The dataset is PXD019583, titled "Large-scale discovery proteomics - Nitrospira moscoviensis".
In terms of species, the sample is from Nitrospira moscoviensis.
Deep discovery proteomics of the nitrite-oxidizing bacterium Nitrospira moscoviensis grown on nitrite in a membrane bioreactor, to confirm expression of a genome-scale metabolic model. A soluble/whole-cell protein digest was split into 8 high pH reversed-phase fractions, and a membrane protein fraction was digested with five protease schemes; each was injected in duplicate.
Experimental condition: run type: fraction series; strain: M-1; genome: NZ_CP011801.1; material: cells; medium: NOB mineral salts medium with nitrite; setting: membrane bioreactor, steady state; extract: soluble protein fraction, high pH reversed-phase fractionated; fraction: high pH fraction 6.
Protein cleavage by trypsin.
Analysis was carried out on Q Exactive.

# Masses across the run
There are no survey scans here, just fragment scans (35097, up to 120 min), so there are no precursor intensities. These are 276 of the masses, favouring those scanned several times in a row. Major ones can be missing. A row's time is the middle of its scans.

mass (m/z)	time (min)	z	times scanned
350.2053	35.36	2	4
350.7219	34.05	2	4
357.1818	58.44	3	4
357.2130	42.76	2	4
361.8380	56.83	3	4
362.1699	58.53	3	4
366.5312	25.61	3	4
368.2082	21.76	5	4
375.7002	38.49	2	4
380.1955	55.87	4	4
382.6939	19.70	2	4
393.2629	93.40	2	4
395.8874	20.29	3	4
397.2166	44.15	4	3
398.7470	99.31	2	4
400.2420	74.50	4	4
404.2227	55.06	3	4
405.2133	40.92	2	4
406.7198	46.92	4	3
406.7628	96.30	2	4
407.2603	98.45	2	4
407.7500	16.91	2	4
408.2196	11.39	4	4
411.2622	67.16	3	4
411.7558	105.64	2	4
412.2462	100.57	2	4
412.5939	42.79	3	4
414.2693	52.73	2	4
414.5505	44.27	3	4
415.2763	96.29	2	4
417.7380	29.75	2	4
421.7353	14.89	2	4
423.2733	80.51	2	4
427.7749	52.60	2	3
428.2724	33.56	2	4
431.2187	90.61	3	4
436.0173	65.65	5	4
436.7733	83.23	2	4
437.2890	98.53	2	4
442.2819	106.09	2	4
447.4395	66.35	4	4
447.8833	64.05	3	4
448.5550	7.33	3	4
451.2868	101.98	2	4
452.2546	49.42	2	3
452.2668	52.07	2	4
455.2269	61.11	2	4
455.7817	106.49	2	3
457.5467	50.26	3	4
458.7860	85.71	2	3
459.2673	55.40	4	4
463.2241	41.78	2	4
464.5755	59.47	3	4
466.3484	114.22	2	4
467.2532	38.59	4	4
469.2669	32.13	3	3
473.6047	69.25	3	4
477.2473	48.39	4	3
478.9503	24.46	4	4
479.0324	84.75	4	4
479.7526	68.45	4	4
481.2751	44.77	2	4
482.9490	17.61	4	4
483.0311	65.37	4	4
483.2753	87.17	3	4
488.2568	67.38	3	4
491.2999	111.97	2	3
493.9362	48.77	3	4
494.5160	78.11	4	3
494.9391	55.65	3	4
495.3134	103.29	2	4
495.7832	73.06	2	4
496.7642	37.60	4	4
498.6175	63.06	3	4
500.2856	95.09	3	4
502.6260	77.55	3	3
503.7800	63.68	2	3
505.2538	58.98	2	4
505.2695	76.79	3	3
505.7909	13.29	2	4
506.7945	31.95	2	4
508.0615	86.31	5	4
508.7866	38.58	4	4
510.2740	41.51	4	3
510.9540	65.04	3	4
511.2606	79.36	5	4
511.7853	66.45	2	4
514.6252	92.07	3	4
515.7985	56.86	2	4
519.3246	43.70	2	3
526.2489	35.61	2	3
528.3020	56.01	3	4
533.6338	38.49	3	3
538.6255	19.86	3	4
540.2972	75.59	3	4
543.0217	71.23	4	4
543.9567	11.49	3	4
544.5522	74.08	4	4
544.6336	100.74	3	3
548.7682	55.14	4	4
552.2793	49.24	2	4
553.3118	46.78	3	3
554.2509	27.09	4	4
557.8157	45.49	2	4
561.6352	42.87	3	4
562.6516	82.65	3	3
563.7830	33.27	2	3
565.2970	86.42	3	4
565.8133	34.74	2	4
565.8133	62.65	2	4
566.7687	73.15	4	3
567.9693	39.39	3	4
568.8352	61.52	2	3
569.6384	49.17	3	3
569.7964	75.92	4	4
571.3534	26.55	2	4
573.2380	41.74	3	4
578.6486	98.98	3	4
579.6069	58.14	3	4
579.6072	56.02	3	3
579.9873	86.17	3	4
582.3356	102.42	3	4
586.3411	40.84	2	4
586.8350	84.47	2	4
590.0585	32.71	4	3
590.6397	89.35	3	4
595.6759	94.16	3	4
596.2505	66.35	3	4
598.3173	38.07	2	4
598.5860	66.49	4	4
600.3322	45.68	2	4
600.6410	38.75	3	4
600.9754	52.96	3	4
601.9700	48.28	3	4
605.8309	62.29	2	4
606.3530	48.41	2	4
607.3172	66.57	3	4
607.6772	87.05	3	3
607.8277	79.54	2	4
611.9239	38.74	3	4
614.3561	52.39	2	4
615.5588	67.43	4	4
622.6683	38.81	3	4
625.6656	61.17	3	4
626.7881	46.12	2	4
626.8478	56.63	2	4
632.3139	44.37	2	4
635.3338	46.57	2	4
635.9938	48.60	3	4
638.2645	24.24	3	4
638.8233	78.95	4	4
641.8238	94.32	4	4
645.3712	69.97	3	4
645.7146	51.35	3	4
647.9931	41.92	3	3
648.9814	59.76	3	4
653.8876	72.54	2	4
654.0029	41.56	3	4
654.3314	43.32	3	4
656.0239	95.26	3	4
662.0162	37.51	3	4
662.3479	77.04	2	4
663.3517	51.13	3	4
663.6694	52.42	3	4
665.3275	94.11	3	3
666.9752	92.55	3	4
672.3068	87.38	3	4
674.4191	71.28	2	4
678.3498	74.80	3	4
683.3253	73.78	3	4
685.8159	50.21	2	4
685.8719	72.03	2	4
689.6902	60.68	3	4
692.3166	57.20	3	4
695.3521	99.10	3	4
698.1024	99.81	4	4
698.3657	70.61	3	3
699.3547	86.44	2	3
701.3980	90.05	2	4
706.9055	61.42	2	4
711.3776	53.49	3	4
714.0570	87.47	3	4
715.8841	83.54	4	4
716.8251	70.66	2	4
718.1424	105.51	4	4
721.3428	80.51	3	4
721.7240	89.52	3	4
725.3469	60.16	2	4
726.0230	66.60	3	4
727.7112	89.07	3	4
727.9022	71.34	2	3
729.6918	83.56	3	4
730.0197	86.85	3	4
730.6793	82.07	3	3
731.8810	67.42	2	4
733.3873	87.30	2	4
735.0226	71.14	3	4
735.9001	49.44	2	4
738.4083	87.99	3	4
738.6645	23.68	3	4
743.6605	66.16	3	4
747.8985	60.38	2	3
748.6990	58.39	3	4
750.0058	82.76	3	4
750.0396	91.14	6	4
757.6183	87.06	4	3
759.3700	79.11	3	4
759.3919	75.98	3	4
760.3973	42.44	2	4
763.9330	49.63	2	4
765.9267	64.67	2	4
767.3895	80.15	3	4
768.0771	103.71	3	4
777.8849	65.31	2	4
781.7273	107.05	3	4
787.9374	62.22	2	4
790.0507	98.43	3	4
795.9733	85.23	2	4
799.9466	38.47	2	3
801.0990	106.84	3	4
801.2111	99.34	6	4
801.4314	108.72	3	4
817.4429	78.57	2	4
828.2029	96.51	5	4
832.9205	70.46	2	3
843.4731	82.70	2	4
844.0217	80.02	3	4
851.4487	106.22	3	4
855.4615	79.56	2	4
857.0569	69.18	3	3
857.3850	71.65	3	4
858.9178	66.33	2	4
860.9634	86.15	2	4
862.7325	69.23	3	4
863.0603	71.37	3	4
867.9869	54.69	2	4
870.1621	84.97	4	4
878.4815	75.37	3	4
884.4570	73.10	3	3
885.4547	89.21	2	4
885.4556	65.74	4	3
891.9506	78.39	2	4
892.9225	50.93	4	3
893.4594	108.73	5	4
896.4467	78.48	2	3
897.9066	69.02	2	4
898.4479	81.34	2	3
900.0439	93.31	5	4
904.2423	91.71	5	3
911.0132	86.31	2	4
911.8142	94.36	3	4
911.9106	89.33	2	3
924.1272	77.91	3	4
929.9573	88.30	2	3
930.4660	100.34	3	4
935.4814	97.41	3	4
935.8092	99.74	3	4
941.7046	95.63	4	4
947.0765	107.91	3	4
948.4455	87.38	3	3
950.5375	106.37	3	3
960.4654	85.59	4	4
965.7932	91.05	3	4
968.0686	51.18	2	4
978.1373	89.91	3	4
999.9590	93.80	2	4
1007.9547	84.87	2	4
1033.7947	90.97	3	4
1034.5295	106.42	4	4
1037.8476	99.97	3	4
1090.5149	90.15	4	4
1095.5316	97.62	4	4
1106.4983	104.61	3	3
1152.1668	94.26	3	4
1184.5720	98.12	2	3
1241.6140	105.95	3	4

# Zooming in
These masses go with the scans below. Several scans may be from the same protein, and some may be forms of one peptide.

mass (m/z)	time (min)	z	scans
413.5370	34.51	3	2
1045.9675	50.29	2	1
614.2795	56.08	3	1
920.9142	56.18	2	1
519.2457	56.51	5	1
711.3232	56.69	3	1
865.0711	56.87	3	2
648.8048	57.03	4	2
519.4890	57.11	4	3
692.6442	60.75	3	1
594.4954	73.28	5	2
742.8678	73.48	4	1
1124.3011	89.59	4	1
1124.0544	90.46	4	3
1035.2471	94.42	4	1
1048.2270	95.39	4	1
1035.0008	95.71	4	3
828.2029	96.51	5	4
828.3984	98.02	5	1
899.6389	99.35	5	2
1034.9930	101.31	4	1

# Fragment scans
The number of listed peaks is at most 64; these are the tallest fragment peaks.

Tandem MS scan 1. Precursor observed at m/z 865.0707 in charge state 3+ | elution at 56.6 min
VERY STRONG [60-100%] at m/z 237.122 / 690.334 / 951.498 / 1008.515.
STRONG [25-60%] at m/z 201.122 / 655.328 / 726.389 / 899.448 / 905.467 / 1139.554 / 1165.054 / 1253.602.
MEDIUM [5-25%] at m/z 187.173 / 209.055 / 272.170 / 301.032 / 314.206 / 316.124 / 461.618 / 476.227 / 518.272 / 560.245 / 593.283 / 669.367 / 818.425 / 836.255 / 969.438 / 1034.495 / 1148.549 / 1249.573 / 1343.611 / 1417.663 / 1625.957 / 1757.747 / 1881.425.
Ranking:
1. TYPRHPFWEETNESKPMWTR selected as M+1, high, 99%
Assigned peaks: [(237.122, "a2"), (518.272, "b4"), (560.245, "internal PFWE"), (593.283, "y4"), (655.328, "b5"), (690.334, "y5"), (818.425, "y6"), (899.448, "b7"), (905.467, "y7"), (969.438, "y15^2"), (1034.495, "y8"), (1148.549, "y9"), (1343.611, "b10"), (1757.747, "b14-NH3")]

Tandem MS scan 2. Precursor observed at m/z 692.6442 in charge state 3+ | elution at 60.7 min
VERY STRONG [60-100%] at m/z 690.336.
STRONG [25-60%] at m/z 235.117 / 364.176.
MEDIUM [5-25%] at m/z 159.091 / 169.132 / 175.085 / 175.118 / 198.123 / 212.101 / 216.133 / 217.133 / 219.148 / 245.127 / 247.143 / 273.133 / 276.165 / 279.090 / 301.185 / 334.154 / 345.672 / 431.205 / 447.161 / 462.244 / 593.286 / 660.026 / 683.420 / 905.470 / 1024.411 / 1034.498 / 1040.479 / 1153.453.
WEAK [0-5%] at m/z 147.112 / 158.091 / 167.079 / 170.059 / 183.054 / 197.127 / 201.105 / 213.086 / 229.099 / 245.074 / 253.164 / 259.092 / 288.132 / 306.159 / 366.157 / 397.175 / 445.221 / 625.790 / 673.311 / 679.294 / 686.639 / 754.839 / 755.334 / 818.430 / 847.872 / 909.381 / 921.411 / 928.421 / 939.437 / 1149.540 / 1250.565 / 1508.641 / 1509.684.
Ranking:
1. HPFWEETN(deam)ESKPMWTR, high, 99%
Assigned peaks: [(158.091, "y1-NH3"), (159.091, "W immonium"), (175.118, "y1"), (198.123, "internal SK-H2O"), (201.105, "internal PM-CO"), (216.133, "internal SK"), (217.133, "internal PF-CO"), (229.099, "internal PM"), (235.117, "b2"), (245.074, "internal N(deam)E"), (245.127, "internal PF"), (259.092, "internal EE"), (276.165, "y2"), (288.132, "internal WT"), (306.159, "internal FW-CO"), (334.154, "internal FW"), (345.672, "y5^2"), (364.176, "b3-H2O"), (431.205, "internal PFW"), (445.221, "y3-NH3"), (462.244, "y3"), (593.286, "y4"), (625.790, "y10^2"), (673.311, "y5-NH3"), (679.294, "b5-H2O"), (686.639, "precursor-H2O^3"), (690.336, "y5"), (754.839, "y12^2"), (755.334, "y12^2 isotope"), (818.430, "y6"), (847.872, "y13^2"), (905.470, "y7"), (909.381, "b7-H2O"), (921.411, "y14^2"), (1024.411, "b8-H2O"), (1034.498, "y8"), (1149.540, "y9"), (1153.453, "b9-H2O"), (1250.565, "y10"), (1508.641, "y12")]

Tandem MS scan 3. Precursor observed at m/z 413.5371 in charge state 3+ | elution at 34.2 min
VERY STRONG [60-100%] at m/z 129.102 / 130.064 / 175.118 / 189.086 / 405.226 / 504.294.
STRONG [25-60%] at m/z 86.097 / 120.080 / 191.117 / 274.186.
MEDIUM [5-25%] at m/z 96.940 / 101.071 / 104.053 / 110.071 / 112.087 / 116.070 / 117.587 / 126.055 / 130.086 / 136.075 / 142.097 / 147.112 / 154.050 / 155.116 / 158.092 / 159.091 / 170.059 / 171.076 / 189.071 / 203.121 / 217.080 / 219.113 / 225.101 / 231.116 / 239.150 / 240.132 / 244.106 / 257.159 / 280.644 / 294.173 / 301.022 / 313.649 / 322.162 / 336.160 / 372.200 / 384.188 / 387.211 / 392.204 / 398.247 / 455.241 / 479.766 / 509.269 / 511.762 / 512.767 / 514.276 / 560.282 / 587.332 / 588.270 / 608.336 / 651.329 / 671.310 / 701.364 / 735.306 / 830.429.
Ranking:
1. SEKGWM(ox)VMVR, high, 99%
Assigned peaks: [(104.053, "M immonium"), (112.087, "R-NH3 immonium"), (158.092, "y1-NH3"), (159.091, "W immonium"), (175.118, "y1"), (189.086, "a2"), (203.121, "y3^2"), (217.080, "b2"), (257.159, "y2-NH3"), (274.186, "y2"), (372.200, "internal KGW"), (384.188, "b4-H2O"), (392.204, "precursor-CH4SO^3"), (405.226, "y3"), (479.766, "y8-CH4SO^2"), (504.294, "y4"), (511.762, "y8^2"), (560.282, "a5"), (587.332, "y5-CH4SO"), (588.270, "b5"), (651.329, "y5"), (671.310, "b6-CH4SO"), (735.306, "b6"), (830.429, "y7-CH4SO")]

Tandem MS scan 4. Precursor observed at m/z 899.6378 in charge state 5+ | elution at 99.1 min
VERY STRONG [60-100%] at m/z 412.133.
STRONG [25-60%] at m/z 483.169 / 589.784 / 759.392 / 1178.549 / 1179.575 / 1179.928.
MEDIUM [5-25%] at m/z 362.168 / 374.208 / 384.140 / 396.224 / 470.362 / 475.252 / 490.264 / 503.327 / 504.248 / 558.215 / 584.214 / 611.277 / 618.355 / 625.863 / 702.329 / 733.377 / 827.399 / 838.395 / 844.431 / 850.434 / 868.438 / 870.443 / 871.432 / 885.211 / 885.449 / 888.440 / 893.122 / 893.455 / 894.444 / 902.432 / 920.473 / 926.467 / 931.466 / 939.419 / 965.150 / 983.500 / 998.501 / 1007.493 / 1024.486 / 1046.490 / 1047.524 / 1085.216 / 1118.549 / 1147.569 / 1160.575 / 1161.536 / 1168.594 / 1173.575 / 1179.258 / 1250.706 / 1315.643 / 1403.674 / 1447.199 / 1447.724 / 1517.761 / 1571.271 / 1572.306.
Ranking:
1. EGPEATPYLPNAIFTTN(deam)PFVRPDDYGIPITAQHHDDKTVR, low, 60%
2. EGPEATPYLPN(deam)AIFTTNPFVRPDDYGIPITAQHHDDKTVR, very low, 5%
The peaks do not settle the modification site.
Assigned peaks (top candidate): [(362.168, "internal TPY"), (374.208, "internal PYL"), (396.224, "internal LPNA"), (475.252, "internal TPYL"), (503.327, "y4"), (504.248, "y8^2"), (618.355, "y5"), (733.377, "y6"), (759.392, "y13^2"), (844.431, "y15^2"), (870.443, "y7"), (893.122, "y23^3"), (893.455, "y23^3 isotope"), (931.466, "y24^3"), (965.150, "y25^3"), (983.500, "y17^2"), (1007.493, "y8"), (1118.549, "y9-NH3"), (1179.575, "y31^3"), (1403.674, "y12-NH3"), (1447.199, "y25^2"), (1517.761, "y13"), (1571.271, "y27^2")]

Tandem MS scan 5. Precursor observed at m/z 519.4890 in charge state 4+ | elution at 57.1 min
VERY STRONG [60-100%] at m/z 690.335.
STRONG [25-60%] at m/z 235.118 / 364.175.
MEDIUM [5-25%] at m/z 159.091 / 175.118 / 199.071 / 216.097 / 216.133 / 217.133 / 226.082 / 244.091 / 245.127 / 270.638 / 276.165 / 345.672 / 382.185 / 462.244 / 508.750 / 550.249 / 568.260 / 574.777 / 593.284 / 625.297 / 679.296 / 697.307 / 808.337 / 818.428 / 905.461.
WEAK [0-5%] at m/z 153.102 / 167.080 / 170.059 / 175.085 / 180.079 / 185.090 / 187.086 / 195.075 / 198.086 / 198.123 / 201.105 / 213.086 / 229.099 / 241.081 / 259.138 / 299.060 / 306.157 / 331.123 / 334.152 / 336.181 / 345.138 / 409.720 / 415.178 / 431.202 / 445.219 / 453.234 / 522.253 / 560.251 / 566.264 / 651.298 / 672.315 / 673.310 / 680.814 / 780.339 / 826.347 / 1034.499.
Relative to scan 2, the neutral mass is about 0.98 Da lighter. Recurring here: that scan's y2, y3, y4, y5, y5^2, y6, y7 and y8. Moved by the same mass, divided by the ion's charge: that scan's y10^2 to 625.297.
Ranking:
1. HPFWEETNESKPMWTR, high, 99%
Assigned peaks: [(159.091, "W immonium"), (175.118, "y1"), (198.086, "internal TN-H2O"), (198.123, "internal SK-H2O"), (201.105, "internal PM-CO"), (216.097, "internal TN"), (216.133, "internal SK"), (217.133, "internal PF-CO"), (226.082, "internal NE-H2O"), (229.099, "internal PM"), (235.118, "b2"), (244.091, "internal NE"), (245.127, "internal PF"), (259.138, "y2-NH3"), (276.165, "y2"), (306.157, "internal FW-CO"), (331.123, "internal NES"), (334.152, "internal FW"), (345.138, "internal ETN"), (345.672, "y5^2"), (364.175, "b3-H2O"), (382.185, "b3"), (409.720, "y6^2"), (415.178, "internal PMW"), (431.202, "internal PFW"), (445.219, "y3-NH3"), (453.234, "y7^2"), (462.244, "y3"), (508.750, "y8-H2O^2"), (550.249, "b4-H2O"), (560.251, "internal PFWE"), (566.264, "y9-NH3^2"), (568.260, "b4"), (574.777, "y9^2"), (593.284, "y4"), (625.297, "y10^2"), (673.310, "y5-NH3"), (679.296, "b5-H2O"), (680.814, "y11-H2O^2"), (690.335, "y5"), (697.307, "b5"), (808.337, "b6-H2O"), (818.428, "y6"), (826.347, "b6"), (905.461, "y7"), (1034.499, "y8")]

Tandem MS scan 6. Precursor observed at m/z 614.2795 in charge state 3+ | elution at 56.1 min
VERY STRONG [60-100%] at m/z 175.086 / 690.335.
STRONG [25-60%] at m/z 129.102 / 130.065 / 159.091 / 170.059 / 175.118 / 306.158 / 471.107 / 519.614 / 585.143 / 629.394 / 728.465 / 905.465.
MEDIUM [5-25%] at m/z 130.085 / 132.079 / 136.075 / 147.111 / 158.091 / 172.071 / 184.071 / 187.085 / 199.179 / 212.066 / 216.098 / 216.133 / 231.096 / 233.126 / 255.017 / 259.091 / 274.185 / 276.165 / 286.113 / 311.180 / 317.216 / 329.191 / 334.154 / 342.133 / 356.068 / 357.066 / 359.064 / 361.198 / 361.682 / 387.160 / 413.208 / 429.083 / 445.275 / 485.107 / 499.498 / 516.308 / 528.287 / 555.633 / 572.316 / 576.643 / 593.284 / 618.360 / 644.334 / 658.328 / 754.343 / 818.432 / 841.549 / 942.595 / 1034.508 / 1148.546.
Compared with scan 5, the neutral mass is about 234.11 Da lighter. Recurring here: that scan's y1, y2, y4, y5, y6, y7 and y8. Moved by the same mass: scan 5's b4 to 334.154 (b2 here).
Ranking:
1. FWEETNESKPMWTR, high, 99%
Assigned peaks: [(158.091, "y1-NH3"), (159.091, "W immonium"), (175.118, "y1"), (276.165, "y2"), (306.158, "a2"), (334.154, "b2"), (593.284, "y4"), (690.335, "y5"), (754.343, "y12^2"), (818.432, "y6"), (905.465, "y7"), (1034.508, "y8"), (1148.546, "y9")]

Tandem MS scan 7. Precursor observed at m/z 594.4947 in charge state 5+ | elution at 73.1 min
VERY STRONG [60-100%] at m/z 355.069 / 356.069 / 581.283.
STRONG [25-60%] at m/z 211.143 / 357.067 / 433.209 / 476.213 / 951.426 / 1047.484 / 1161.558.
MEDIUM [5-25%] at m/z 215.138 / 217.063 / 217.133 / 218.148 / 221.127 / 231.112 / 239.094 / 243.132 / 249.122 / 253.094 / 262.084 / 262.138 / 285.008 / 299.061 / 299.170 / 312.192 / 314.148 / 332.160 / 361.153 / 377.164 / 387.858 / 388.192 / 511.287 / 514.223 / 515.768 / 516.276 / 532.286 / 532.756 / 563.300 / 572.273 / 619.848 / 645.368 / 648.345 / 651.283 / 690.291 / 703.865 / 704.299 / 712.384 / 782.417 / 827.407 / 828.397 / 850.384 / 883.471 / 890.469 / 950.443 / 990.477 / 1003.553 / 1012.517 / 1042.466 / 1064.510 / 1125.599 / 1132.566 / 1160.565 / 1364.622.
Ranking:
1. AIFTTNPFVRPDDYGIPITAQHHDDK, fairly high, 90%
Assigned peaks: [(262.138, "y2"), (312.192, "internal PIT"), (377.164, "y3"), (387.858, "y10^3"), (388.192, "y10^3 isotope"), (476.213, "y8^2"), (511.287, "internal PITAQ"), (514.223, "y4"), (516.276, "b5-H2O"), (532.756, "y9^2"), (572.273, "y10-H2O^2"), (581.283, "y10^2"), (648.345, "internal PITAQH"), (651.283, "y5"), (850.384, "y7"), (951.426, "y8"), (1047.484, "y9-NH3"), (1064.510, "y9"), (1161.558, "y10")]

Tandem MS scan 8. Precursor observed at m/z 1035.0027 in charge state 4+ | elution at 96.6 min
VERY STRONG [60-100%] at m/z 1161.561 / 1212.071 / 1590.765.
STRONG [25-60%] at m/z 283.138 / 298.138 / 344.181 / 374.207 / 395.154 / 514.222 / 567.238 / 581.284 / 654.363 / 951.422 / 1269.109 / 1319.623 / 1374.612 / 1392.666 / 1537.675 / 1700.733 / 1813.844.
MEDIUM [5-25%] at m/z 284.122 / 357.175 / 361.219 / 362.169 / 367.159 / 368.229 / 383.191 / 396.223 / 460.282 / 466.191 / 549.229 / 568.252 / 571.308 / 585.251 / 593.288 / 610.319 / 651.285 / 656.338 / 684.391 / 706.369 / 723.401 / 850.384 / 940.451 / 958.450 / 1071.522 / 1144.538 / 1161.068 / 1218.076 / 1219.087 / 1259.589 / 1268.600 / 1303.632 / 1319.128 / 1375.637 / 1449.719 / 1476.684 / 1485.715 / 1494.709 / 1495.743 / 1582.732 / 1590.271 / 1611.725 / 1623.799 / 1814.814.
Compared with scan 7, this peptide measures about 1168.54 Da heavier. The peaks in common include that scan's y4, y5, y7, y8, y10 and y10^2.
Ranking:
1. EGPEATPYLPNAIFTTNPFVRPDDYGIPITAQHHDDK, fairly high, 90%
Assigned peaks: [(283.138, "internal PNA"), (284.122, "b3"), (298.138, "internal PEA"), (362.169, "internal TPY"), (374.207, "internal PYL"), (395.154, "b4-H2O"), (396.223, "internal LPNA"), (466.191, "b5-H2O"), (514.222, "y4"), (567.238, "b6-H2O"), (581.284, "y10^2"), (585.251, "b6"), (651.285, "y5"), (656.338, "internal PYLPNA"), (850.384, "y7"), (940.451, "b9-H2O"), (951.422, "y8"), (958.450, "b9"), (1144.538, "y10-NH3"), (1161.068, "y20^2"), (1161.561, "y10"), (1218.076, "y21^2"), (1259.589, "y22-H2O^2"), (1268.600, "y22^2"), (1269.109, "y22^2 isotope"), (1319.128, "y23^2"), (1319.623, "y23^2 isotope"), (1392.666, "y24^2"), (1494.709, "y13"), (1590.271, "y28^2"), (1590.765, "y28^2 isotope")]

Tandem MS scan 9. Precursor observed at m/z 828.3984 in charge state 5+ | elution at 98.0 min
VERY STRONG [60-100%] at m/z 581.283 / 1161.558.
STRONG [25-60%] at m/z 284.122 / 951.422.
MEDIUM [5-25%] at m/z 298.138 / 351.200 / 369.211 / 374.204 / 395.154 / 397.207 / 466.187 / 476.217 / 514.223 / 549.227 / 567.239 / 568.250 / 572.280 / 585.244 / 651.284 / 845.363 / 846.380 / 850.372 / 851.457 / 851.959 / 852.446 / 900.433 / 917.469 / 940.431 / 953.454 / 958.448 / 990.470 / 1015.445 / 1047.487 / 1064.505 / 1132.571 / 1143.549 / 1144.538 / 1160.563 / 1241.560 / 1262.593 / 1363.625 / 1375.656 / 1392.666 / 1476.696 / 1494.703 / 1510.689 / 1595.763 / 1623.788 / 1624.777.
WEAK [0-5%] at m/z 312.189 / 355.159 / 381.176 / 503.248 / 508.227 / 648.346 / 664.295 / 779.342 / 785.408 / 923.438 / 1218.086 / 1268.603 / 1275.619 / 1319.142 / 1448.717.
Ranking:
1. EGPEATPYLPN(deam)AIFTTNPFVRPDDYGIPITAQHHDDK, low, 40%
Assigned peaks: [(284.122, "b3"), (298.138, "internal PEA"), (312.189, "internal PIT"), (355.159, "internal GPEA"), (374.204, "internal PYL"), (395.154, "b4-H2O"), (397.207, "internal LPN(deam)A"), (466.187, "b5-H2O"), (476.217, "y8^2"), (514.223, "y4"), (567.239, "b6-H2O"), (572.280, "y10-H2O^2"), (581.283, "y10^2"), (585.244, "b6"), (648.346, "internal PITAQH"), (651.284, "y5"), (664.295, "b7-H2O"), (779.342, "y6"), (845.363, "b8"), (850.372, "y7"), (940.431, "b9-H2O"), (951.422, "y8"), (958.448, "b9"), (1047.487, "y9-NH3"), (1064.505, "y9"), (1143.549, "y10-H2O"), (1144.538, "y10-NH3"), (1161.558, "y10"), (1218.086, "y21^2"), (1241.560, "b12"), (1268.603, "y22^2"), (1319.142, "y23^2"), (1392.666, "y24^2")]

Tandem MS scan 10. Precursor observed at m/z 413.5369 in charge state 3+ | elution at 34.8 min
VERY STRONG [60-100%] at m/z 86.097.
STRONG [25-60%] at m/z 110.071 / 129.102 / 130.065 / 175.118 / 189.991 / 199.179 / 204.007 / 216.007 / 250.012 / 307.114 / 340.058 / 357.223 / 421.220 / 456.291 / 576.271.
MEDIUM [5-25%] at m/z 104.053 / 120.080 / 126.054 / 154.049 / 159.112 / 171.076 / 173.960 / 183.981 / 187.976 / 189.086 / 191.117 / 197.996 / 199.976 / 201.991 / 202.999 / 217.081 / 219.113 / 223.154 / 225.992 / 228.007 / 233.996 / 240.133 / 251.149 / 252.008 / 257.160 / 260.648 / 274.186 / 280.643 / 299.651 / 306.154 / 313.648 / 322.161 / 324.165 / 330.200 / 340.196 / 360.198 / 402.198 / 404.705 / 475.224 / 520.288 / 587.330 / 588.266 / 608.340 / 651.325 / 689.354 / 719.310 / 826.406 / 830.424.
The same precursor as scan 3. A modification may sit on another residue here, which would move the fragments between the two sites. Shared peaks include that scan's b2, b5, y1, y2 and y5.
Ranking:
1. SEKGWMVM(ox)VR, high, 99%
Assigned peaks: [(104.053, "M immonium"), (175.118, "y1"), (189.086, "a2"), (217.081, "b2"), (257.160, "y2-NH3"), (260.648, "y4^2"), (274.186, "y2"), (357.223, "y3-CH4SO"), (402.198, "b4"), (421.220, "y3"), (456.291, "y4-CH4SO"), (520.288, "y4"), (587.330, "y5-CH4SO"), (588.266, "b5"), (651.325, "y5"), (719.310, "b6"), (830.424, "y7-CH4SO")]
Another precursor seems to contribute: LISVHLTDGQR (3+, m/z 413.56): y3 360.198, y4 475.224, y5 576.271, y6 689.354, y7 826.406

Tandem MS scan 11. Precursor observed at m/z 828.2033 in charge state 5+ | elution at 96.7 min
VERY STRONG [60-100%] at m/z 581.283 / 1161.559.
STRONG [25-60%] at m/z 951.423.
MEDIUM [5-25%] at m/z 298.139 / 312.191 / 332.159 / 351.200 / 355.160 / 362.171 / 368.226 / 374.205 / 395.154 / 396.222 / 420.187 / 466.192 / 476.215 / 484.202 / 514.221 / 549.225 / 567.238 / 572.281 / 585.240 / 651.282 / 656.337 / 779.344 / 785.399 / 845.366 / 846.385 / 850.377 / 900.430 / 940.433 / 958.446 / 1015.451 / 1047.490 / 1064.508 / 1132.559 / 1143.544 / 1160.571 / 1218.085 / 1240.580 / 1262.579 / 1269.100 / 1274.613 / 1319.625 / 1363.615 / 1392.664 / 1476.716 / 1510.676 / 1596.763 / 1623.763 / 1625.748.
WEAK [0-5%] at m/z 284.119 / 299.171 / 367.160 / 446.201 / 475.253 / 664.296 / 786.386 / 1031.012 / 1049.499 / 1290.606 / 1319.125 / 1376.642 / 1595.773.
Same neutral mass as scan 8, in a different charge state and at about the same time. The peaks in common include scan 8's y5, y7, y8, y10, y10^2, y21^2, y23^2 and y24^2.
Ranking:
1. EGPEATPYLPNAIFTTNPFVRPDDYGIPITAQHHDDK, fairly high, 90%
Assigned peaks: [(284.119, "b3"), (298.139, "internal PEA"), (299.171, "internal NAI"), (312.191, "internal PIT"), (355.160, "internal GPEA"), (362.171, "internal TPY"), (374.205, "internal PYL"), (395.154, "b4-H2O"), (396.222, "internal LPNA"), (466.192, "b5-H2O"), (475.253, "internal TPYL"), (476.215, "y8^2"), (484.202, "b5"), (514.221, "y4"), (567.238, "b6-H2O"), (572.281, "y10-H2O^2"), (581.283, "y10^2"), (651.282, "y5"), (656.337, "internal PYLPNA"), (664.296, "b7-H2O"), (779.344, "y6"), (845.366, "b8"), (850.377, "y7"), (940.433, "b9-H2O"), (951.423, "y8"), (958.446, "b9"), (1047.490, "y9-NH3"), (1064.508, "y9"), (1143.544, "y10-H2O"), (1161.559, "y10"), (1218.085, "y21^2"), (1240.580, "b12"), (1319.125, "y23^2"), (1319.625, "y23^2 isotope"), (1392.664, "y24^2"), (1476.716, "y13-H2O")]

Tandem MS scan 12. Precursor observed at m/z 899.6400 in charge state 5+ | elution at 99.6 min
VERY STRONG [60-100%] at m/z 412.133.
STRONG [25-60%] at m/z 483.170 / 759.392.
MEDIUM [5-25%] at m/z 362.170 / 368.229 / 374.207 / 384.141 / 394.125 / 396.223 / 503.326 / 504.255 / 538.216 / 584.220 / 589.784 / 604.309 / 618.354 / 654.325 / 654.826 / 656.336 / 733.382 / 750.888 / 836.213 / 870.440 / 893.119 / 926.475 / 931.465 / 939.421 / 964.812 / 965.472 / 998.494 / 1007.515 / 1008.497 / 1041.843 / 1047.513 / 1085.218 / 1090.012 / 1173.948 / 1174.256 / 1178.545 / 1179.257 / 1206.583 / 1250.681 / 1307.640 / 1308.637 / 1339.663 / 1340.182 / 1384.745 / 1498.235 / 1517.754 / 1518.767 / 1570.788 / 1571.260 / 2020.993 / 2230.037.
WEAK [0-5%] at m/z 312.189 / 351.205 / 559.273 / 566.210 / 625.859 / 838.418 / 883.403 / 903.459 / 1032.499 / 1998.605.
Ranking:
1. EGPEATPYLPNAIFTTN(deam)PFVRPDDYGIPITAQHHDDKTVR, very low, 15%
2. EGPEATPYLPN(deam)AIFTTNPFVRPDDYGIPITAQHHDDKTVR, very low, 10%
The peaks do not settle the modification site.
Assigned peaks (top candidate): [(312.189, "internal PIT"), (362.170, "internal TPY"), (374.207, "internal PYL"), (394.125, "internal DDY"), (396.223, "internal LPNA"), (503.326, "y4"), (504.255, "y8^2"), (559.273, "y9-H2O^2"), (618.354, "y5"), (654.325, "y11^2"), (654.826, "y11^2 isotope"), (656.336, "internal PYLPNA"), (733.382, "y6"), (750.888, "y13-NH3^2"), (759.392, "y13^2"), (870.440, "y7"), (893.119, "y23^3"), (931.465, "y24^3"), (1007.515, "y8"), (1032.499, "y18-NH3^2"), (1206.583, "y10"), (1307.640, "y11"), (1308.637, "y11 isotope"), (1517.754, "y13"), (1518.767, "y13 isotope"), (1571.260, "y27^2")]

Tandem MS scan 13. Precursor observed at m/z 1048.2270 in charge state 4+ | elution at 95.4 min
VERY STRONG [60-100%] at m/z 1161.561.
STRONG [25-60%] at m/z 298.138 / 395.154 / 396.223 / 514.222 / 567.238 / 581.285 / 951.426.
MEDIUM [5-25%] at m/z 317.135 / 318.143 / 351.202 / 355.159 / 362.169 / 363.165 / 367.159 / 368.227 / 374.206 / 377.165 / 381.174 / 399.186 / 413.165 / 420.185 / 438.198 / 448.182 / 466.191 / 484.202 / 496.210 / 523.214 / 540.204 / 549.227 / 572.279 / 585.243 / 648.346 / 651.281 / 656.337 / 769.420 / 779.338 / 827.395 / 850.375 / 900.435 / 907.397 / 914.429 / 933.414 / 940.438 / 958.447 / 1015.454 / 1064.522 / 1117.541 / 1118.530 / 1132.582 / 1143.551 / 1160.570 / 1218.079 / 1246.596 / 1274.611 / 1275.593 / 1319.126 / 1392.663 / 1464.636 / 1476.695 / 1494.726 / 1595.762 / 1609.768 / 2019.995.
Ranking: unidentified

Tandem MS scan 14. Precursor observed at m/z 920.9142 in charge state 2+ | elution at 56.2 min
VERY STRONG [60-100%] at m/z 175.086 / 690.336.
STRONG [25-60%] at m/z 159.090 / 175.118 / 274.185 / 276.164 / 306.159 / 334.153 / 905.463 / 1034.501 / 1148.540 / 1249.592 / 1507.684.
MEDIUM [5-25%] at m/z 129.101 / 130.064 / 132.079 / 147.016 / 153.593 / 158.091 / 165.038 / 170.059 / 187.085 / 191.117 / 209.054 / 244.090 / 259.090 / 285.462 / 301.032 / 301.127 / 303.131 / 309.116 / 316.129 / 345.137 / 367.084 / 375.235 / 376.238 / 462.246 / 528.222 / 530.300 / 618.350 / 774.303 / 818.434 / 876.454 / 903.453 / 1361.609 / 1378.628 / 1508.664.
Same neutral mass as scan 6, at another charge and at about the same time. Recurring here: scan 6's b2, y1, y2, y5, y6, y7, y8 and y9.
Ranking:
1. FWEETNESKPMWTR, high, 99%
Assigned peaks: [(158.091, "y1-NH3"), (159.090, "W immonium"), (175.118, "y1"), (244.090, "internal NE"), (259.090, "internal EE"), (276.164, "y2"), (306.159, "a2"), (316.129, "internal WE"), (334.153, "b2"), (345.137, "internal ETN"), (462.246, "y3"), (690.336, "y5"), (818.434, "y6"), (905.463, "y7"), (1034.501, "y8"), (1148.540, "y9"), (1249.592, "y10"), (1361.609, "y11-NH3"), (1378.628, "y11"), (1507.684, "y12")]

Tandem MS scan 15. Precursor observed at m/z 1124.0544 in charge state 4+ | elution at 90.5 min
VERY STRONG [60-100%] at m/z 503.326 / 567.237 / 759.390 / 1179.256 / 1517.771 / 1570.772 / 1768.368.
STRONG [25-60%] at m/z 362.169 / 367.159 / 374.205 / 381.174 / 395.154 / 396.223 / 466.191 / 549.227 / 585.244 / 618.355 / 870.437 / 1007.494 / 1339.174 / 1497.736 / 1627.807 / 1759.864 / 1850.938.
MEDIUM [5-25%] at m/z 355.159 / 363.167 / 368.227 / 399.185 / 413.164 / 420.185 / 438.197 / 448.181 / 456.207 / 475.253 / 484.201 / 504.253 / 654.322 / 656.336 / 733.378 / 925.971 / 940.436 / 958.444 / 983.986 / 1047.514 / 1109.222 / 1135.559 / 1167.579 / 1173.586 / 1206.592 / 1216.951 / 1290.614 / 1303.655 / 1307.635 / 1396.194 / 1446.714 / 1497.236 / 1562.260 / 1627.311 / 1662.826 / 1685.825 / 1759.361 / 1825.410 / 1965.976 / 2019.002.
Against scan 8, the neutral mass is about 356.21 Da heavier. Recurring here: scan 8's b6 and b9. Shifted by that mass: that scan's y4 to 870.437 (y7 here), y5 to 1007.494 (y8 here), y7 to 1206.592 (y10 here), y8 to 1307.635 (y11 here), y10 to 1517.771 (y13 here).
Ranking:
1. EGPEATPYLPNAIFTTNPFVRPDDYGIPITAQHHDDKTVR, high, 99%
Assigned peaks: [(355.159, "internal GPEA"), (362.169, "internal TPY"), (374.205, "internal PYL"), (395.154, "b4-H2O"), (396.223, "internal LPNA"), (399.185, "internal PEAT"), (413.164, "b4"), (456.207, "a5"), (466.191, "b5-H2O"), (475.253, "internal TPYL"), (484.201, "b5"), (503.326, "y4"), (504.253, "y8^2"), (567.237, "b6-H2O"), (585.244, "b6"), (618.355, "y5"), (654.322, "y11^2"), (656.336, "internal PYLPNA"), (733.378, "y6"), (759.390, "y13^2"), (870.437, "y7"), (925.971, "y16^2"), (940.436, "b9-H2O"), (958.444, "b9"), (1007.494, "y8"), (1047.514, "y27^3"), (1135.559, "y9"), (1167.579, "y20^2"), (1179.256, "y31^3"), (1206.592, "y10"), (1216.951, "y32^3"), (1290.614, "y11-NH3"), (1303.655, "y34^3"), (1307.635, "y11"), (1339.174, "y23^2"), (1396.194, "y24^2"), (1446.714, "y25^2"), (1497.236, "y26^2"), (1497.736, "y26^2 isotope"), (1517.771, "y13"), (1562.260, "y27-NH3^2"), (1570.772, "y27^2"), (1627.311, "y28^2"), (1627.807, "y28^2 isotope"), (1662.826, "y29^2"), (1759.361, "y31-H2O^2"), (1759.864, "y31-NH3^2"), (1768.368, "y31^2"), (1850.938, "y16"), (1965.976, "y17")]

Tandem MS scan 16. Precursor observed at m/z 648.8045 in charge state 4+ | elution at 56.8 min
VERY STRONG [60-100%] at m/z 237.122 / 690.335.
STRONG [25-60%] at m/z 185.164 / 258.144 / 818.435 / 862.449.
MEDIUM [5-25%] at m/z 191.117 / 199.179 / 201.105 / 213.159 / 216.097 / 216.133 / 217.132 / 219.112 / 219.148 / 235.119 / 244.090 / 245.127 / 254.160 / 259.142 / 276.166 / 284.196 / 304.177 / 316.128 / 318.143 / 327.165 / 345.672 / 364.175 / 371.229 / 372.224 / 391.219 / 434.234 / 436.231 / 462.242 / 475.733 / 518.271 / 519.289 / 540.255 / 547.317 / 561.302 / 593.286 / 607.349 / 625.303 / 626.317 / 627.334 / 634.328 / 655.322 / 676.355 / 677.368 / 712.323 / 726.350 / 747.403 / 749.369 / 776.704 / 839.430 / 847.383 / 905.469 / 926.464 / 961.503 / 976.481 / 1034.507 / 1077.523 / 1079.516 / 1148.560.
Compared with scan 5, this peptide measures about 517.26 Da heavier. Recurring here: scan 5's y3, y4, y5, y5^2, y6, y7, y8 and y10^2.
Ranking:
1. TYPRHPFWEETNESKPMWTR, high, 99%
Assigned peaks: [(216.097, "internal TN"), (216.133, "internal SK"), (217.132, "internal PF-CO"), (219.112, "b5^3"), (235.119, "internal HP"), (237.122, "a2"), (244.090, "internal NE"), (245.127, "internal PF"), (254.160, "internal PR"), (259.142, "y2-NH3"), (276.166, "y2"), (316.128, "internal WE"), (345.672, "y5^2"), (391.219, "internal PRH"), (462.242, "y3"), (518.271, "b4"), (593.286, "y4"), (625.303, "y10^2"), (627.334, "a5"), (655.322, "b5"), (690.335, "y5"), (776.704, "y18^3"), (818.435, "y6"), (847.383, "y13^2"), (905.469, "y7"), (1034.507, "y8"), (1148.560, "y9")]
Another precursor seems to contribute: FATNWELSTAR (2+, m/z 648.32): y4 434.234, y5 547.317, y8 976.481, y9 1077.523

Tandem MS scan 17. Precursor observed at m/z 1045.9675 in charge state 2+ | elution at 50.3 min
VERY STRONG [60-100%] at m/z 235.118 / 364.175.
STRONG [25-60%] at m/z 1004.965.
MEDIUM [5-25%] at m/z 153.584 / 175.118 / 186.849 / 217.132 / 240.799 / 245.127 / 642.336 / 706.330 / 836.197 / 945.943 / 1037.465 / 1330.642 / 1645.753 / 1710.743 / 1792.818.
Against scan 5, the neutral mass is about 15.99 Da heavier. Recurring here: scan 5's b2 and y1. Moved by the same mass: that scan's y5 to 706.330.
Ranking:
1. HPFWEETNESKPM(ox)WTR, low, 60%
Assigned peaks: [(175.118, "y1"), (217.132, "internal PF-CO"), (235.118, "b2"), (245.127, "internal PF"), (364.175, "b3-H2O"), (642.336, "y5-CH4SO"), (706.330, "y5"), (1037.465, "precursor-NH3^2"), (1330.642, "y11-CH4SO"), (1645.753, "y13-CH4SO"), (1792.818, "y14-CH4SO")]

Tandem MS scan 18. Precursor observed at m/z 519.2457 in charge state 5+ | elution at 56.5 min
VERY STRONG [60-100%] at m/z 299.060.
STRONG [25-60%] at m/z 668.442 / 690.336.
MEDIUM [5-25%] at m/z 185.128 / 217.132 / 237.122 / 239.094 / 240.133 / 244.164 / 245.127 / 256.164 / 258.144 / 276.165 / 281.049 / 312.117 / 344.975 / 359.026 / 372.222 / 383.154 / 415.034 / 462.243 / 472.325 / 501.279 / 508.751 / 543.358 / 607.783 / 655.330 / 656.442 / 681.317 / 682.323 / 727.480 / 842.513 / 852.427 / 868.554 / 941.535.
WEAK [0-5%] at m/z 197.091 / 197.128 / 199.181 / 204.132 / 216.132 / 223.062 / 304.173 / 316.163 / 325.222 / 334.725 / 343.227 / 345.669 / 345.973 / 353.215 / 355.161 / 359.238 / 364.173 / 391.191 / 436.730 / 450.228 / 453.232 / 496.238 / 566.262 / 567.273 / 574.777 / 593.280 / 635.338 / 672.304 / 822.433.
The same neutral mass as scan 16, in a different charge state and at about the same time. The peaks in common include that scan's b5, y2, y3, y4, y5 and y5^2.
Ranking:
1. TYPRHPFWEETNESKPMWTR, high, 99%
Assigned peaks: [(237.122, "a2"), (276.165, "y2"), (345.669, "y5^2"), (450.228, "b7^2"), (453.232, "y7^2"), (462.243, "y3"), (508.751, "y8-H2O^2"), (566.262, "y9-NH3^2"), (574.777, "y9^2"), (593.280, "y4"), (607.783, "b9^2"), (655.330, "b5"), (672.304, "b10^2"), (681.317, "y11-NH3^2"), (690.336, "y5")]
Another precursor seems to contribute: VASIPVLIAR (2+, m/z 519.83): b3 258.144, y3 359.238, y6 668.442, y8 868.554

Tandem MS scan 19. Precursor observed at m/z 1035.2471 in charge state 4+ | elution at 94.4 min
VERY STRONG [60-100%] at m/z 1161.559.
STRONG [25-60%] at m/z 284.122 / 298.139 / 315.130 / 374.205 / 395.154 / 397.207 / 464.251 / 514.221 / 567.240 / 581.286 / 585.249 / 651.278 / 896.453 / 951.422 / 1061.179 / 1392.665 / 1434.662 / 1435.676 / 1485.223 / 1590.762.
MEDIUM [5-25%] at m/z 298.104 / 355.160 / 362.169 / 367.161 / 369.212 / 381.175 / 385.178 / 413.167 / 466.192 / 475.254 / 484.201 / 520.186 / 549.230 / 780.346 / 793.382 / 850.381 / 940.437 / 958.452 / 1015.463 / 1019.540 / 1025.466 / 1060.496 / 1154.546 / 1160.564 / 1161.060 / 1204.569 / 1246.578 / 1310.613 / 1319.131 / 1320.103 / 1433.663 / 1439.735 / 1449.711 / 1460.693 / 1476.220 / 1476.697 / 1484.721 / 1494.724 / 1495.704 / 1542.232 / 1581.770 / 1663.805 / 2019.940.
Ranking:
1. EGPEATPYLPN(deam)AIFTTNPFVRPDDYGIPITAQHHDDK, low, 40%
Assigned peaks: [(284.122, "b3"), (298.139, "internal PEA"), (355.160, "internal GPEA"), (362.169, "internal TPY"), (374.205, "internal PYL"), (395.154, "b4-H2O"), (397.207, "internal LPN(deam)A"), (413.167, "b4"), (466.192, "b5-H2O"), (475.254, "internal TPYL"), (484.201, "b5"), (514.221, "y4"), (567.240, "b6-H2O"), (581.286, "y10^2"), (585.249, "b6"), (651.278, "y5"), (850.381, "y7"), (940.437, "b9-H2O"), (951.422, "y8"), (958.452, "b9"), (1161.060, "y20^2"), (1161.559, "y10"), (1310.613, "y23-NH3^2"), (1319.131, "y23^2"), (1392.665, "y24^2"), (1476.220, "y26-NH3^2"), (1476.697, "y13-H2O"), (1484.721, "y26^2"), (1485.223, "y26^2 isotope"), (1494.724, "y13"), (1542.232, "y27^2"), (1581.770, "y28-H2O^2"), (1590.762, "y28^2")]

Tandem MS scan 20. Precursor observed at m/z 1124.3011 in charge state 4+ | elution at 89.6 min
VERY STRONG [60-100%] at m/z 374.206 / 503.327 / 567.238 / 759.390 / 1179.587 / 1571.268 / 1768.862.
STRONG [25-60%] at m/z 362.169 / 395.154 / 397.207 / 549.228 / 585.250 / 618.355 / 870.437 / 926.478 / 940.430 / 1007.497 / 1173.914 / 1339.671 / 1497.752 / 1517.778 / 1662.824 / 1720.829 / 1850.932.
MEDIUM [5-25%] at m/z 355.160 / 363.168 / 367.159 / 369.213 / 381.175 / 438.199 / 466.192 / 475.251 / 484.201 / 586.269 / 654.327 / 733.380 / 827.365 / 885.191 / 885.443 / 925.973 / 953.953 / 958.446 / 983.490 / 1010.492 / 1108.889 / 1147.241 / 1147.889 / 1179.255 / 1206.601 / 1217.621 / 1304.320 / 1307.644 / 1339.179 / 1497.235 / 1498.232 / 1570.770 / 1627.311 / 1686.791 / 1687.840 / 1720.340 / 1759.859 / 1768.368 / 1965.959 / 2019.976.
Ranking:
1. EGPEATPYLPN(deam)AIFTTNPFVRPDDYGIPITAQHHDDKTVR, very low, 25%
2. EGPEATPYLPNAIFTTNPFVR(cit)PDDYGIPITAQHHDDKTVR, very low, 10%
The peaks do not settle the modification site.
Assigned peaks (top candidate): [(355.160, "internal GPEA"), (362.169, "internal TPY"), (374.206, "internal PYL"), (395.154, "b4-H2O"), (397.207, "internal LPN(deam)A"), (466.192, "b5-H2O"), (475.251, "internal TPYL"), (484.201, "b5"), (503.327, "y4"), (567.238, "b6-H2O"), (585.250, "b6"), (618.355, "y5"), (654.327, "y11^2"), (733.380, "y6"), (759.390, "y13^2"), (827.365, "b8-H2O"), (870.437, "y7"), (925.973, "y16^2"), (926.478, "y16^2 isotope"), (940.430, "b9-H2O"), (958.446, "b9"), (983.490, "y17^2"), (1007.497, "y8"), (1108.889, "y29^3"), (1147.241, "y30^3"), (1179.587, "y31^3"), (1206.601, "y10"), (1307.644, "y11"), (1339.179, "y23^2"), (1339.671, "y23^2 isotope"), (1497.235, "y26^2"), (1517.778, "y13"), (1570.770, "y27^2"), (1571.268, "y27^2 isotope"), (1627.311, "y28^2"), (1662.824, "y29^2"), (1686.791, "b16-NH3"), (1720.340, "y30^2"), (1720.829, "y30^2 isotope"), (1759.859, "y31-H2O^2"), (1768.862, "y31^2"), (1850.932, "y16"), (1965.959, "y17")]

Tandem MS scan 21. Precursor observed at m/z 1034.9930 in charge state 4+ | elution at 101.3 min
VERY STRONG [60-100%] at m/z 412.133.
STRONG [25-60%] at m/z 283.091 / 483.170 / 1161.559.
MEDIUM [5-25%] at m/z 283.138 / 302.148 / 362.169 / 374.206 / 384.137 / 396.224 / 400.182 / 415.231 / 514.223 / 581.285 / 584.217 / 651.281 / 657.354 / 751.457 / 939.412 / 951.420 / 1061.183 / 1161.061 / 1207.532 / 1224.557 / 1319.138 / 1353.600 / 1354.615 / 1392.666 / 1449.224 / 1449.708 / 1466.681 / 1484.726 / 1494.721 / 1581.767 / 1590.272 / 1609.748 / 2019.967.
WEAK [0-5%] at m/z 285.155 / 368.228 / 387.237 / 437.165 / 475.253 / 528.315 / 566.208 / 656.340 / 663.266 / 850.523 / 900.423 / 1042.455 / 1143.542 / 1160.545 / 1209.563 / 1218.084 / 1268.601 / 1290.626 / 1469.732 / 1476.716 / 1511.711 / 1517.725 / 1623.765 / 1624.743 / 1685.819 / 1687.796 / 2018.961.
The same neutral mass as scan 11, in a different charge state, but 5 min later. Shared peaks include scan 11's y4, y5, y8, y10, y10^2, y21^2, y23^2 and y24^2.
Ranking:
1. EGPEATPYLPNAIFTTNPFVRPDDYGIPITAQHHDDK, fairly high, 90%
Assigned peaks: [(283.138, "internal PNA"), (362.169, "internal TPY"), (374.206, "internal PYL"), (396.224, "internal LPNA"), (475.253, "internal TPYL"), (514.223, "y4"), (581.285, "y10^2"), (651.281, "y5"), (656.340, "internal PYLPNA"), (951.420, "y8"), (1143.542, "y10-H2O"), (1161.061, "y20^2"), (1161.559, "y10"), (1209.563, "y21-NH3^2"), (1218.084, "y21^2"), (1268.601, "y22^2"), (1319.138, "y23^2"), (1392.666, "y24^2"), (1449.224, "y25^2"), (1476.716, "y13-H2O"), (1484.726, "y26^2"), (1494.721, "y13"), (1581.767, "y28-NH3^2"), (1590.272, "y28^2"), (1609.748, "y14"), (1685.819, "b16-NH3")]

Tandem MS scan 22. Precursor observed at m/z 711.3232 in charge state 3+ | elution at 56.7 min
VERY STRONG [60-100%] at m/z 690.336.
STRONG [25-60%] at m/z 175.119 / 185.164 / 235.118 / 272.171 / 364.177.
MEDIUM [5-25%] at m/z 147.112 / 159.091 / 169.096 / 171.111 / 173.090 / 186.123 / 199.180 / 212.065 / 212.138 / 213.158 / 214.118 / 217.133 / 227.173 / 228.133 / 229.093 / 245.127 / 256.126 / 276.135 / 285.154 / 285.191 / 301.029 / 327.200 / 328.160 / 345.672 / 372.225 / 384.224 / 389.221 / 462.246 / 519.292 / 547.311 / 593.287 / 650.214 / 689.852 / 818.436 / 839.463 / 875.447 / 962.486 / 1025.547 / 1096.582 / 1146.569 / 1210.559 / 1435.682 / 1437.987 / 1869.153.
Compared with scan 5, the neutral mass is about 57.02 Da heavier. The peaks in common include that scan's b2, y1, y3, y4, y5 and y5^2. Moved by the same mass: scan 5's y6 to 875.447, y7 to 962.486.
Ranking:
1. HPFWEETNESK(cam)PMWTR, medium, 70%
Assigned peaks: [(159.091, "W immonium"), (175.119, "y1"), (235.118, "b2"), (345.672, "y5^2"), (364.177, "b3-H2O"), (462.246, "y3"), (593.287, "y4"), (690.336, "y5"), (875.447, "y6"), (962.486, "y7")]

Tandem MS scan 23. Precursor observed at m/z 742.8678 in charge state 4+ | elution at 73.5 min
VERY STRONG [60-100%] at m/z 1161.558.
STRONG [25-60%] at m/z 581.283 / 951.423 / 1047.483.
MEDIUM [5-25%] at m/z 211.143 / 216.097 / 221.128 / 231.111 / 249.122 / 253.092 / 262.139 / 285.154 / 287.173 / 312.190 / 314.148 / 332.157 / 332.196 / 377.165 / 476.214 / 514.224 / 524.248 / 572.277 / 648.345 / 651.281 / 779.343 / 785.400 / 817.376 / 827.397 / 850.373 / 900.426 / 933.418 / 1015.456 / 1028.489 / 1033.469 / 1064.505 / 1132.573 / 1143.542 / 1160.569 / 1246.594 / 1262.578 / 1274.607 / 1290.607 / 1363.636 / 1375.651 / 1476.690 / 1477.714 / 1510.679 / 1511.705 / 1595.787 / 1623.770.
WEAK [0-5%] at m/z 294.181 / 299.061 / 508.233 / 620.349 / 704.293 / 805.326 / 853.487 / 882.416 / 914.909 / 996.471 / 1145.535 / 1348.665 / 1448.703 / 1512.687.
The same neutral mass as scan 7, at another charge and at about the same time. Recurring here: that scan's y4, y5, y7, y8, y8^2, y9, y10 and y10^2.
Ranking:
1. AIFTTNPFVRPDDYGIPITAQHHDDK, fairly high, 90%
Assigned peaks: [(211.143, "internal IP"), (216.097, "internal TN"), (221.128, "internal FT-CO"), (231.111, "internal FT-H2O"), (249.122, "internal FT"), (253.092, "internal HD"), (262.139, "y2"), (294.181, "internal PIT-H2O"), (312.190, "internal PIT"), (332.196, "b3"), (377.165, "y3"), (476.214, "y8^2"), (514.224, "y4"), (524.248, "y9-NH3^2"), (572.277, "y10-H2O^2"), (581.283, "y10^2"), (648.345, "internal PITAQH"), (651.281, "y5"), (779.343, "y6"), (850.373, "y7"), (933.418, "y8-H2O"), (951.423, "y8"), (1047.483, "y9-NH3"), (1064.505, "y9"), (1143.542, "y10-H2O"), (1161.558, "y10")]

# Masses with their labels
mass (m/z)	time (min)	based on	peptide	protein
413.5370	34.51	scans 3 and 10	SEKGWMVM(ox)VR	Putative Nitrite oxidoreductase, alpha subunit (A0A0K2GJY5)
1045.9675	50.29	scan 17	HPFWEETNESKPM(ox)WTR (uncertain)	Putative Nitrite oxidoreductase, alpha subunit (A0A0K2GJY5), if the peptide is right
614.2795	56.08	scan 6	FWEETNESKPMWTR	Putative Nitrite oxidoreductase, alpha subunit (A0A0K2GJY5)
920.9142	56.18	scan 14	FWEETNESKPMWTR	Putative Nitrite oxidoreductase, alpha subunit (A0A0K2GJY5)
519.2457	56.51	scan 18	TYPRHPFWEETNESKPMWTR	Putative Nitrite oxidoreductase, alpha subunit (A0A0K2GJY5)
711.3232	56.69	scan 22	HPFWEETNESK(cam)PMWTR (uncertain)	Putative Nitrite oxidoreductase, alpha subunit (A0A0K2GJY5), if the peptide is right
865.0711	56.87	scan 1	TYPRHPFWEETNESKPMWTR selected as M+1	Putative Nitrite oxidoreductase, alpha subunit (A0A0K2GJY5)
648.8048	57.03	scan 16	TYPRHPFWEETNESKPMWTR	Putative Nitrite oxidoreductase, alpha subunit (A0A0K2GJY5)
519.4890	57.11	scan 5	HPFWEETNESKPMWTR	Putative Nitrite oxidoreductase, alpha subunit (A0A0K2GJY5)
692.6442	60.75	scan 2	HPFWEETN(deam)ESKPMWTR	Putative Nitrite oxidoreductase, alpha subunit (A0A0K2GJY5)
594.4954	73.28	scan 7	AIFTTNPFVRPDDYGIPITAQHHDDK	Putative Nitrite oxidoreductase, alpha subunit (A0A0K2GJY5)
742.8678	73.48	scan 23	AIFTTNPFVRPDDYGIPITAQHHDDK	Putative Nitrite oxidoreductase, alpha subunit (A0A0K2GJY5)
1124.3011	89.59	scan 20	EGPEATPYLPN(deam)AIFTTNPFVRPDDYGIPITAQHHDDKTVR (only a guess)	Putative Nitrite oxidoreductase, alpha subunit (A0A0K2GJY5), if the peptide is right
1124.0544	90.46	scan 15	EGPEATPYLPNAIFTTNPFVRPDDYGIPITAQHHDDKTVR	Putative Nitrite oxidoreductase, alpha subunit (A0A0K2GJY5)
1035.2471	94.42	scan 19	EGPEATPYLPN(deam)AIFTTNPFVRPDDYGIPITAQHHDDK (only a guess)	Putative Nitrite oxidoreductase, alpha subunit (A0A0K2GJY5), if the peptide is right
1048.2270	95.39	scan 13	unassigned	-
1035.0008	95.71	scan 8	EGPEATPYLPNAIFTTNPFVRPDDYGIPITAQHHDDK	Putative Nitrite oxidoreductase, alpha subunit (A0A0K2GJY5)
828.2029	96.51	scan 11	EGPEATPYLPNAIFTTNPFVRPDDYGIPITAQHHDDK	Putative Nitrite oxidoreductase, alpha subunit (A0A0K2GJY5)
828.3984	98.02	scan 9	EGPEATPYLPN(deam)AIFTTNPFVRPDDYGIPITAQHHDDK (only a guess)	Putative Nitrite oxidoreductase, alpha subunit (A0A0K2GJY5), if the peptide is right
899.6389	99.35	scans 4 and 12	EGPEATPYLPNAIFTTN(deam)PFVRPDDYGIPITAQHHDDKTVR (uncertain)	Putative Nitrite oxidoreductase, alpha subunit (A0A0K2GJY5), if the peptide is right
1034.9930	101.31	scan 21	EGPEATPYLPNAIFTTNPFVRPDDYGIPITAQHHDDK	Putative Nitrite oxidoreductase, alpha subunit (A0A0K2GJY5)

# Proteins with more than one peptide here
- Scans 1, 2, 3, 5, 6, 7, 8, 10, 11, 14, 15, 16, 18, 21 and 23: 7 peptides of Putative Nitrite oxidoreductase, alpha subunit (NITMOv2_4538, A0A0K2GJY5). These scans cover residues 791-820 and 845-884 of its 1145 residues. Scans 4, 9, 12, 17, 19, 20 and 22 may belong here too.